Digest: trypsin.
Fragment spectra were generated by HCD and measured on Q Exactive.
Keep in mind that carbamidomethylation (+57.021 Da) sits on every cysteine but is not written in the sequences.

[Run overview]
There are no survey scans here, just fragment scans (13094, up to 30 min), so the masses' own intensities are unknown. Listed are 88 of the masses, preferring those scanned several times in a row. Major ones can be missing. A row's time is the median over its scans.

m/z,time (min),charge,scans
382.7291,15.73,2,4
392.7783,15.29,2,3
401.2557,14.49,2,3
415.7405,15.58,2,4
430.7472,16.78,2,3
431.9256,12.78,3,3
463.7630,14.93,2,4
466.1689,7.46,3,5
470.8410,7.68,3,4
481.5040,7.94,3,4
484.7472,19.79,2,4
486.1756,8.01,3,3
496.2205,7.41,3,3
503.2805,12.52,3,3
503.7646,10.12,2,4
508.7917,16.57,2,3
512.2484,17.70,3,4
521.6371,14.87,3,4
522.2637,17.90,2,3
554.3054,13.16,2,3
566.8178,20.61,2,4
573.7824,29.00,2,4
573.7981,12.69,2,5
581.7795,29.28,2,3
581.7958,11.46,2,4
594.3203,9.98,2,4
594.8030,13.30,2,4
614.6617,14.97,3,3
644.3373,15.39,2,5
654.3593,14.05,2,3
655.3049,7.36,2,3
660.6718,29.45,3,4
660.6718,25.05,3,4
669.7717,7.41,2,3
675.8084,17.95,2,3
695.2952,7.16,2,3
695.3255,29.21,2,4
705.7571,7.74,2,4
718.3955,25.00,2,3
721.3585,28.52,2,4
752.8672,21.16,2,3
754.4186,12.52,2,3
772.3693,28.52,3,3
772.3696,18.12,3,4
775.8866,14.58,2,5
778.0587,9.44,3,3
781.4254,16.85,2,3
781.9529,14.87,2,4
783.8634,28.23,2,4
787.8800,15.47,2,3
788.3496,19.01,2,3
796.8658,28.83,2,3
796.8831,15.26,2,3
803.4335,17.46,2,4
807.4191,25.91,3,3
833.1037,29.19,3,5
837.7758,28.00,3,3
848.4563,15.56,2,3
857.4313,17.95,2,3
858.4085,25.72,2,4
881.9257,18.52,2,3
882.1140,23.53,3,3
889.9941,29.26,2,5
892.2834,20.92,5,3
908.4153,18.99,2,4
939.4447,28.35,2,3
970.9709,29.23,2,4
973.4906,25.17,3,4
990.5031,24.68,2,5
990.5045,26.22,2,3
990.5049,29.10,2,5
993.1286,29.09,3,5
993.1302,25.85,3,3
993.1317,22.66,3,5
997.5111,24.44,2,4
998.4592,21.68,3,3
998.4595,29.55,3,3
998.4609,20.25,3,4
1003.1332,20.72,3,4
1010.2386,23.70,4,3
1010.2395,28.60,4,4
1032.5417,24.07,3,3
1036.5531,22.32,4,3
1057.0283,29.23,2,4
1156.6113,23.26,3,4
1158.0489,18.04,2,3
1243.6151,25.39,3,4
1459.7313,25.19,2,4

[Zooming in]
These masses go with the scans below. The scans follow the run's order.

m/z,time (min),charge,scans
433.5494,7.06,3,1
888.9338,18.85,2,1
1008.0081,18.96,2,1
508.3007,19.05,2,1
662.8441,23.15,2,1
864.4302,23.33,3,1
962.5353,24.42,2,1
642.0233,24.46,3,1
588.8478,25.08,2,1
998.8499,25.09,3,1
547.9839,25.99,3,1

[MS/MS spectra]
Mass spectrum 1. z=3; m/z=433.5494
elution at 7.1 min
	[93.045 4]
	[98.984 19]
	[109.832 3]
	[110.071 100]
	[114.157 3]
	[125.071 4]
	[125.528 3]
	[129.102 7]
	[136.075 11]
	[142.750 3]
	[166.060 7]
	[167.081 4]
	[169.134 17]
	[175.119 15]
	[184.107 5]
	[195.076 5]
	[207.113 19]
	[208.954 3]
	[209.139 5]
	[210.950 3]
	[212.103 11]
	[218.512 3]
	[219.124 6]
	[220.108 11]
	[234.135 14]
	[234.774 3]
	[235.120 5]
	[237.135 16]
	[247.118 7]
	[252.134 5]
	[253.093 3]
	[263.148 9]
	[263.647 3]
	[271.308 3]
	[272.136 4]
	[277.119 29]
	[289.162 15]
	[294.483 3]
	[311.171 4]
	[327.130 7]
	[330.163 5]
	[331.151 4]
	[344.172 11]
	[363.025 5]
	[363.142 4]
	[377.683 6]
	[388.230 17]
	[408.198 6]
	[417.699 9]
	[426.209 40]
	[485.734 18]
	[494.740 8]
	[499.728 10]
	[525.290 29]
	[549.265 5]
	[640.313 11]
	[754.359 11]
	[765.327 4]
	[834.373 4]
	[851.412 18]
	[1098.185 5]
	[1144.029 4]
ID: unknown

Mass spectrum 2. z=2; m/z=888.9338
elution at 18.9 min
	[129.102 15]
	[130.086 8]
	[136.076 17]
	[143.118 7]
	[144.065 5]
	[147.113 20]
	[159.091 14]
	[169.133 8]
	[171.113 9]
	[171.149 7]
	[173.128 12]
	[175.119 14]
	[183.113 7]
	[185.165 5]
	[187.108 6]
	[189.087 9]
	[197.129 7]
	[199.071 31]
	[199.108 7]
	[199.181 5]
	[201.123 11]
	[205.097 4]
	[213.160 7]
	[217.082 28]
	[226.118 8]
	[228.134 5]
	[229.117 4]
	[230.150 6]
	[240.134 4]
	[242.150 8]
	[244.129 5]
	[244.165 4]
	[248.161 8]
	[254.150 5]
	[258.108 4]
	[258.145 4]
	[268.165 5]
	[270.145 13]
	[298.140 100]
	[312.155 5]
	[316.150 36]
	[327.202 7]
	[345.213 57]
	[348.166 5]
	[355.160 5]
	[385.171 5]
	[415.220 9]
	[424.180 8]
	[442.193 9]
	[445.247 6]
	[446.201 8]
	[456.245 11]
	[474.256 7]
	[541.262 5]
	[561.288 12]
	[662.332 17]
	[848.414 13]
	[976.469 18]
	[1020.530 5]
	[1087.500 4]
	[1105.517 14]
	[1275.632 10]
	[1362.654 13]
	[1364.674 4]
ID: DTVVSGIEGAWTSEPTK
Probability correct: 99%
What each peak is: 147.113: y1, 248.161: y2, 345.213: y3, 474.256: y4, 561.288: y5, 662.332: y6, 848.414: y7, 976.469: y9, 1105.517: y10, 1275.632: y12, 1362.654: y13, 217.082: b2, 316.150: b3, 415.220: b4, 129.102: y1-H2O, 130.086: y1-NH3, 230.150: y2-H2O, 327.202: y3-H2O, 456.245: y4-H2O, 1087.500: y10-H2O, 199.071: b2-H2O, 298.140: b3-H2O, 541.262: b6-H2O, 189.087: a2, 143.118: int(GI-CO), 171.113: int(GI), 173.128: int(TV-CO), 183.113: int(TV-H2O), 187.108: int(VS), 199.108: int(PT), 201.123: int(TV), 226.118: int(VSG-H2O), 240.134: int(SGI-H2O), 244.129: int(VSG), 258.108: int(EGA), 258.145: int(SGI), 446.201: int(AWTS), 159.091: immonium W

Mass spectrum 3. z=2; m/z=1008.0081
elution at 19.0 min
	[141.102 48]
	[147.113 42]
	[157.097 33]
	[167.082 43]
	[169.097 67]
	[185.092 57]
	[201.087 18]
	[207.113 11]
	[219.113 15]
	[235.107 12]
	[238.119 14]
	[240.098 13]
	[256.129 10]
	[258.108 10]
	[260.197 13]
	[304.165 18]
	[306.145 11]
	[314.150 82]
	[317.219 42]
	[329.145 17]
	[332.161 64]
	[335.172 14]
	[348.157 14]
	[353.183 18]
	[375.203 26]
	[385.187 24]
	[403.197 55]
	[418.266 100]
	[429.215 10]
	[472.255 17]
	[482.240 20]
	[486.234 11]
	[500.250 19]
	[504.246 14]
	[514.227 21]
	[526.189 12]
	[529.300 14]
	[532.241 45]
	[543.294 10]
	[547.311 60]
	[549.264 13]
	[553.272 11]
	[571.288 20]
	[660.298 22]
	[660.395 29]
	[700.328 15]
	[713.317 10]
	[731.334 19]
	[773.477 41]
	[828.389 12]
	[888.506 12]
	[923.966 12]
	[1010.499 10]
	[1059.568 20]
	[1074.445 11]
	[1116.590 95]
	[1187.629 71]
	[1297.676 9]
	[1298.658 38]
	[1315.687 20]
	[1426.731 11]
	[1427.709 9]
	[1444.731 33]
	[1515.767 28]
ID: PAPSFAEQAGGNDLLETGIK
Probability correct: 99%
What each peak is: 147.113: y1, 260.197: y2, 317.219: y3, 418.266: y4, 547.311: y5, 660.395: y6, 773.477: y7, 888.506: y8, 1059.568: y10, 1116.590: y11, 1187.629: y12, 1315.687: y13, 1444.731: y14, 1515.767: y15, 923.966: y18^2, 169.097: b2, 353.183: b4, 500.250: b5, 571.288: b6, 700.328: b7, 828.389: b8, 529.300: y5-H2O, 1297.676: y13-H2O, 1298.658: y13-NH3, 1426.731: y14-H2O, 1427.709: y14-NH3, 335.172: b4-H2O, 482.240: b5-H2O, 553.272: b6-H2O, 141.102: a2, 472.255: a5, 543.294: a6, 157.097: int(PS-CO), 167.082: int(PS-H2O), 185.092: int(PS), 201.087: int(AE), 207.113: int(SF-CO), 219.113: int(FA), 235.107: int(SF), 238.119: int(APS-H2O), 240.098: int(EQ-H2O), 256.129: int(APS), 258.108: int(EQ), 306.145: int(SFA), 314.150: int(PSF-H2O), 329.145: int(AEQ), 332.161: int(PSF), 348.157: int(FAE), 403.197: int(APSF), 532.241: int(PSFAE), 660.298: int(PSFAEQ)

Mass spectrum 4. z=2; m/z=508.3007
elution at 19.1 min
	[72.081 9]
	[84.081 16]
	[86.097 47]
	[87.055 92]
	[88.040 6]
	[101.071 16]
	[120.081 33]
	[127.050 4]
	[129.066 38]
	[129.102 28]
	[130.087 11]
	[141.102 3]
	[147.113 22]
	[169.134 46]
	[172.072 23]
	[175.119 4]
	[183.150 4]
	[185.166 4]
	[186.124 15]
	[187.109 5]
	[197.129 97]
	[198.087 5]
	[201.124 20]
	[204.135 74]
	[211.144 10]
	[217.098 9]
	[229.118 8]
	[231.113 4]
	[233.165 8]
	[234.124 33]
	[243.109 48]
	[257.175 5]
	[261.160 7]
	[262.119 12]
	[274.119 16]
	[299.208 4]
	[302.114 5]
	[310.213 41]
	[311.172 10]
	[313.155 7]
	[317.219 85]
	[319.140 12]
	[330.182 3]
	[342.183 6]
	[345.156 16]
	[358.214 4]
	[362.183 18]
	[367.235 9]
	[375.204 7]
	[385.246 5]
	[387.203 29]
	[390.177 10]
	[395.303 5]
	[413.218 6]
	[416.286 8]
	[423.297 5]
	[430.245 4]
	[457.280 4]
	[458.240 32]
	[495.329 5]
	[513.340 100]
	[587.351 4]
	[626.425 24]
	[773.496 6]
ID: AGNFLPVIGK
Probability correct: 99%
What each peak is: 147.113: y1, 204.135: y2, 317.219: y3, 416.286: y4, 513.340: y5, 257.175: y5^2, 626.425: y6, 773.496: y7, 129.066: b2, 243.109: b3, 390.177: b4, 129.102: y1-H2O, 130.087: y1-NH3, 186.124: y2-H2O, 187.109: y2-NH3, 299.208: y3-H2O, 101.071: a2, 362.183: a4, 169.134: int(PV-CO), 172.072: int(GN), 183.150: int(LP-CO), 197.129: int(PV), 211.144: int(LP), 233.165: int(FL-CO), 234.124: int(NF-CO), 261.160: int(FL), 262.119: int(NF), 310.213: int(LPV), 319.140: int(GNF), 358.214: int(FLP), 367.235: int(PVIG), 375.204: int(NFL), 423.297: int(LPVI), 457.280: int(FLPV), 72.081: immonium V, 84.081: immonium K-NH3, 86.097: immonium L/I, 87.055: immonium N, 120.081: immonium F

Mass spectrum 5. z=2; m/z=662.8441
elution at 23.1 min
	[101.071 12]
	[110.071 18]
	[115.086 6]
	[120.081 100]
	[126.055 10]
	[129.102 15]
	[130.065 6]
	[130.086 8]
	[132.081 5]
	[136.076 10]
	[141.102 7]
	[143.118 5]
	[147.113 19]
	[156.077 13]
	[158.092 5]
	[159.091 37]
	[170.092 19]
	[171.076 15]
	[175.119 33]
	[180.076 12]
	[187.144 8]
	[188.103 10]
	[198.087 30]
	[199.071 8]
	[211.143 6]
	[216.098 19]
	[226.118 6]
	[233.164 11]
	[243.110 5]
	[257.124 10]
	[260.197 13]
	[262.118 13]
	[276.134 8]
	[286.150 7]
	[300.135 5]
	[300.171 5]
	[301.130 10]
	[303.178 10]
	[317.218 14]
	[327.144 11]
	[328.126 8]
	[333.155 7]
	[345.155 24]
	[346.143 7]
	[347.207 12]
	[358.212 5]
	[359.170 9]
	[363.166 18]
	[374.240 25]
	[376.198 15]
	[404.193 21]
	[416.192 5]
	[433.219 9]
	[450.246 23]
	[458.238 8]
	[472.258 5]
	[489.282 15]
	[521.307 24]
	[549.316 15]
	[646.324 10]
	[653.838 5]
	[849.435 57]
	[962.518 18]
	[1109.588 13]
ID: QSFLWNVFQR
Probability correct: 99%
What each peak is: 175.119: y1, 303.178: y2, 450.246: y3, 549.316: y4, 849.435: y6, 962.518: y7, 1109.588: y8, 216.098: b2, 363.166: b3, 158.092: y1-NH3, 286.150: y2-NH3, 433.219: y3-NH3, 646.324: y5-NH3, 198.087: b2-H2O, 199.071: b2-NH3, 345.155: b3-H2O, 346.143: b3-NH3, 458.238: b4-H2O, 101.071: a1, 188.103: a2, 653.838: precursor-H2O^2, 276.134: int(FQ), 300.171: int(LW), 301.130: int(WN), 120.081: immonium F, 159.091: immonium W

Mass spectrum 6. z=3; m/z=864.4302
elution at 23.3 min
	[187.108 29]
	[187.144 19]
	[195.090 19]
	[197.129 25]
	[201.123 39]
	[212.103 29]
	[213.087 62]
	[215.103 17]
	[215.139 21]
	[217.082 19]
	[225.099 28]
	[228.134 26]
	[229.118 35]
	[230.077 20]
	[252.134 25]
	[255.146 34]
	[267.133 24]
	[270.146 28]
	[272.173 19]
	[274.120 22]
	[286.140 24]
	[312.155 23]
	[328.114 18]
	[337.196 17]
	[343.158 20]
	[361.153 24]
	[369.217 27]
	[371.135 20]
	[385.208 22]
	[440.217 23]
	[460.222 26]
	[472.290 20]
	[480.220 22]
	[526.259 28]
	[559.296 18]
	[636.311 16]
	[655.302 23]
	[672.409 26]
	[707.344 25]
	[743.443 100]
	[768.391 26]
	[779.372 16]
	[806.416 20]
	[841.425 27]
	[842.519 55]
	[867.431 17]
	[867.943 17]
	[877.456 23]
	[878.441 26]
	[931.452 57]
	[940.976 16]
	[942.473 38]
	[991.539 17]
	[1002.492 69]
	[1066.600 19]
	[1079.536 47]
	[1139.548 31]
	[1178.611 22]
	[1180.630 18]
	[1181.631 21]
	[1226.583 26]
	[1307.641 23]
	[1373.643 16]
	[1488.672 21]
ID: ALGHDNVVALIDFSHAYLESTYR
Probability correct: 90%
What each peak is: 526.259: y4, 655.302: y5, 768.391: y6, 931.452: y7, 1002.492: y8, 1139.548: y9, 1226.583: y10, 1373.643: y11, 1488.672: y12, 707.344: b7, 806.416: b8, 877.456: b9

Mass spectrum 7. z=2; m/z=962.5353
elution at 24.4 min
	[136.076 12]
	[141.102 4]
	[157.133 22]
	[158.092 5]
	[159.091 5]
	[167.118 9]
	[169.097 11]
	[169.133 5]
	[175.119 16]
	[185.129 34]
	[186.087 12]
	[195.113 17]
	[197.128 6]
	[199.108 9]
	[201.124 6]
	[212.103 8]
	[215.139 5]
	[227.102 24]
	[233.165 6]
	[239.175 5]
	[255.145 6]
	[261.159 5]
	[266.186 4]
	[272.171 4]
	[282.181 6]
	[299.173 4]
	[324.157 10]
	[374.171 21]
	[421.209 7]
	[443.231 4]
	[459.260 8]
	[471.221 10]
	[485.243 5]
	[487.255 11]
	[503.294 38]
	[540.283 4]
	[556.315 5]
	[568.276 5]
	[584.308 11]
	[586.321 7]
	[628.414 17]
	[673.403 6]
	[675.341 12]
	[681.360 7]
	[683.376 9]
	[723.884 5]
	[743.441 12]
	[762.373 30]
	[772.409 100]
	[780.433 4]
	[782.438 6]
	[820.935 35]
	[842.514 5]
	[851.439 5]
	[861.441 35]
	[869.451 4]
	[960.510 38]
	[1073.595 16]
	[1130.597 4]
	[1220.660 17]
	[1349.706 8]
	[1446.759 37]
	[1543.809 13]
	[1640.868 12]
ID: ALVPPPEFIVVSGDLTNR
Probability correct: 99%
What each peak is: 175.119: y1, 503.294: y4, 675.341: y6, 762.373: y7, 861.441: y8, 960.510: y9, 1073.595: y10, 1220.660: y11, 1349.706: y12, 1446.759: y13, 723.884: y13^2, 1543.809: y14, 772.409: y14^2, 1640.868: y15, 820.935: y15^2, 185.129: b2, 158.092: y1-NH3, 167.118: b2-H2O, 266.186: b3-H2O, 157.133: a2, 169.133: int(VP-CO), 195.113: int(PP), 197.128: int(VP), 199.108: int(PE-CO), 215.139: int(LT), 227.102: int(PE), 233.165: int(FI-CO), 261.159: int(FI), 324.157: int(PPE), 374.171: int(PEF), 421.209: int(PPPE), 471.221: int(PPEF), 487.255: int(PEFI), 568.276: int(PPPEF), 584.308: int(PPEFI), 586.321: int(PEFIV), 681.360: int(PPPEFI), 683.376: int(PPEFIV)

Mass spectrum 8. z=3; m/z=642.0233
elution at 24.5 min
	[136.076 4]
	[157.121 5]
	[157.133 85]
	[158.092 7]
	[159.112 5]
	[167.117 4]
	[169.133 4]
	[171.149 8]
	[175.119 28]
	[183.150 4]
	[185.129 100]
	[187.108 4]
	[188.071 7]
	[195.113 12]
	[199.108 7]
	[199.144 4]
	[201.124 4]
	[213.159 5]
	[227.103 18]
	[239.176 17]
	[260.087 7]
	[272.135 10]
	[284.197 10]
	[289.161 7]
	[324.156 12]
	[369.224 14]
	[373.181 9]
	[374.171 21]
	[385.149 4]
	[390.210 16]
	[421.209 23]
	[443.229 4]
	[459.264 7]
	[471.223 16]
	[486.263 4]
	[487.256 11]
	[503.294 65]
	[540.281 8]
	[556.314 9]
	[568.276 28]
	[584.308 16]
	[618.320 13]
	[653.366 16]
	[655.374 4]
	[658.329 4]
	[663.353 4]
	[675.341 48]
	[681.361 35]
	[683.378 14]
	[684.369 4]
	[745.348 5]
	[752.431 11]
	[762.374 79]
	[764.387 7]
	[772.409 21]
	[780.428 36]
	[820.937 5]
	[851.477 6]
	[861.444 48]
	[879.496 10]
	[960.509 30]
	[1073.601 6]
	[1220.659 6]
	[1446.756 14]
The same neutral mass as scan 7, at another charge and at about the same time. The peaks in common include that scan's y7, y8, y9, y10, y11, y13, y14^2 and y15^2.
ID: ALVPPPEFIVVSGDLTNR
Probability correct: 99%
What each peak is: 175.119: y1, 289.161: y2, 390.210: y3, 503.294: y4, 618.320: y5, 675.341: y6, 762.374: y7, 861.444: y8, 960.509: y9, 1073.601: y10, 1220.659: y11, 1446.756: y13, 772.409: y14^2, 820.937: y15^2, 185.129: b2, 284.197: b3, 158.092: y1-NH3, 272.135: y2-NH3, 373.181: y3-NH3, 486.263: y4-NH3, 745.348: y7-NH3, 167.117: b2-H2O, 157.133: a2, 159.112: int(VS-CO), 171.149: int(VV-CO), 187.108: int(VS), 195.113: int(PP), 199.108: int(PE-CO), 199.144: int(VV), 213.159: int(LV), 227.103: int(PE), 260.087: int(SGD), 324.156: int(PPE), 374.171: int(PEF), 421.209: int(PPPE), 471.223: int(PPEF), 487.256: int(PEFI), 568.276: int(PPPEF), 584.308: int(PPEFI), 681.361: int(PPPEFI), 683.378: int(PPEFIV)

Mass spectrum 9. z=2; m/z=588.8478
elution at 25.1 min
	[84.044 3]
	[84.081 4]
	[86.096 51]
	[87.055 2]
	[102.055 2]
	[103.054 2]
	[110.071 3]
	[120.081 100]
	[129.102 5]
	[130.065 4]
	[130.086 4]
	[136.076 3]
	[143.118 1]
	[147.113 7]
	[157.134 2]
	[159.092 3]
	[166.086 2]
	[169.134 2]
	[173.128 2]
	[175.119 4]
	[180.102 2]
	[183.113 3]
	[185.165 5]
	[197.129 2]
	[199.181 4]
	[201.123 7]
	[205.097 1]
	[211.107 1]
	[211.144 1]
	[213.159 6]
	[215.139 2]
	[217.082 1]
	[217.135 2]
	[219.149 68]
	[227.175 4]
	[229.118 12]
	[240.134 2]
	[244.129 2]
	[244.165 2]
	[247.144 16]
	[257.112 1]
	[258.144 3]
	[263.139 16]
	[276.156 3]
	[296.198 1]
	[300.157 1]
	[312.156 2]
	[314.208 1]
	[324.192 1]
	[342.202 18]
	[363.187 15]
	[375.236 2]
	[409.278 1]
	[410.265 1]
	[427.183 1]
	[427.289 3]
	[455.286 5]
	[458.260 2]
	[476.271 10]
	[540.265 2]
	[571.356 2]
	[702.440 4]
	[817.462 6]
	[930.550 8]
ID: FVLDLLLSEK
Probability correct: 99%
What each peak is: 147.113: y1, 276.156: y2, 363.187: y3, 476.271: y4, 702.440: y6, 817.462: y7, 930.550: y8, 247.144: b2, 129.102: y1-H2O, 130.086: y1-NH3, 258.144: y2-H2O, 458.260: y4-H2O, 219.149: a2, 173.128: int(LS-CO), 183.113: int(LS-H2O), 185.165: int(VL-CO), 199.181: int(LL-CO), 201.123: int(LS), 213.159: int(VL), 217.082: int(SE), 227.175: int(LL), 229.118: int(LD), 296.198: int(LLS-H2O), 314.208: int(LLS), 342.202: int(LDL), 427.289: int(LLLS), 455.286: int(LDLL), 84.044: immonium E-H2O, 84.081: immonium K-NH3, 86.096: immonium L/I, 102.055: immonium E, 120.081: immonium F

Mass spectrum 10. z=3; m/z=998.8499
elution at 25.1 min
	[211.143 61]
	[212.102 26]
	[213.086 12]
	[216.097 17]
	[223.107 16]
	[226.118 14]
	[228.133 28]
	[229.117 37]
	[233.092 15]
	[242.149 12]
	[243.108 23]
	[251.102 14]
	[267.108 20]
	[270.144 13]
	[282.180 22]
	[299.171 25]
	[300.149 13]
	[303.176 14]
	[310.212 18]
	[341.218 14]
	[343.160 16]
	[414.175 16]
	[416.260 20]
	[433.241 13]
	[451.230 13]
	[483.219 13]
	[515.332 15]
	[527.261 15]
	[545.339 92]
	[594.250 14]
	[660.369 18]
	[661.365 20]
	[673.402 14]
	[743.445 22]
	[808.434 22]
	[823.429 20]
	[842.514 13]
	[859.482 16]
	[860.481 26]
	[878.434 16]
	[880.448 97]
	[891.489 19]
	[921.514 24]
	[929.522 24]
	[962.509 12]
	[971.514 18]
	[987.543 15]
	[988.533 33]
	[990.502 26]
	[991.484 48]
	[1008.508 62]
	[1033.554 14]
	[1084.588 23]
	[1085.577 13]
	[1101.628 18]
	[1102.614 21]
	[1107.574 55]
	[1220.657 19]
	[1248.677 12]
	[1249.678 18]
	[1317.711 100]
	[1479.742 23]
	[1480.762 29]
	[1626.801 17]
ID: YSTNQPIAIHEFLYPLVQGYDSVALR
Probability correct: 90%
What each peak is: 545.339: y5, 660.369: y6, 823.429: y7, 880.448: y8, 1008.508: y9, 1107.574: y10, 1220.657: y11, 1317.711: y12, 1480.762: y13, 251.102: b2, 594.250: b5, 990.502: y9-H2O, 991.484: y9-NH3, 233.092: b2-H2O, 223.107: a2, 282.180: int(PIA), 310.212: int(PLV), 341.218: int(LVQ), 414.175: int(HEF), 451.230: int(AIHE), 527.261: int(IHEF), 661.365: int(PIAIHE)

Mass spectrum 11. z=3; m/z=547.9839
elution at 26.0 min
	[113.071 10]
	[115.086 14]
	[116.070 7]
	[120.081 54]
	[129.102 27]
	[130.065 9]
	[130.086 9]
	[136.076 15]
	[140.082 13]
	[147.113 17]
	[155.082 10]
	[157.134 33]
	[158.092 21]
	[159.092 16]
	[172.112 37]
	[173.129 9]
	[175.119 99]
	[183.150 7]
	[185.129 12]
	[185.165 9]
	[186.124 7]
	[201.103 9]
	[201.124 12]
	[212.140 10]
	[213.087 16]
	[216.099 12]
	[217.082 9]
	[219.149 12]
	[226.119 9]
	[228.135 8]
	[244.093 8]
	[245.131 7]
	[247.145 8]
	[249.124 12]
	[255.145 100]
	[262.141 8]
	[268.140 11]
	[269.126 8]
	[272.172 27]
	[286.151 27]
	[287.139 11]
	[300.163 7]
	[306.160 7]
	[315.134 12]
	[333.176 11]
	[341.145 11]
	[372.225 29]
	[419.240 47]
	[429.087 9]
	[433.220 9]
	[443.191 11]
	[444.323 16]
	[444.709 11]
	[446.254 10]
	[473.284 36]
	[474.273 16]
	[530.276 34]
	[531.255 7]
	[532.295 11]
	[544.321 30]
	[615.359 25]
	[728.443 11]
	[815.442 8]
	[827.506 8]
ID: AIGETMIVVLAAGVAAR
Probability correct: 90%
What each peak is: 175.119: y1, 473.284: y5, 544.321: y6, 615.359: y7, 728.443: y8, 827.506: y9, 185.129: b2, 815.442: b8, 158.092: y1-NH3, 157.134: a2, 228.135: int(AGV)

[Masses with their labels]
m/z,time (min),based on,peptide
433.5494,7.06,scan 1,unknown
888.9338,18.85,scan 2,DTVVSGIEGAWTSEPTK
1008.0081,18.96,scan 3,PAPSFAEQAGGNDLLETGIK
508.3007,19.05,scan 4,AGNFLPVIGK
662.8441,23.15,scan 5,QSFLWNVFQR
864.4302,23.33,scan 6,ALGHDNVVALIDFSHAYLESTYR
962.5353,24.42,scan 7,ALVPPPEFIVVSGDLTNR
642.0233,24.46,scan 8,ALVPPPEFIVVSGDLTNR
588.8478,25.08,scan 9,FVLDLLLSEK
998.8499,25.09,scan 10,YSTNQPIAIHEFLYPLVQGYDSVALR
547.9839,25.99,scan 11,AIGETMIVVLAAGVAAR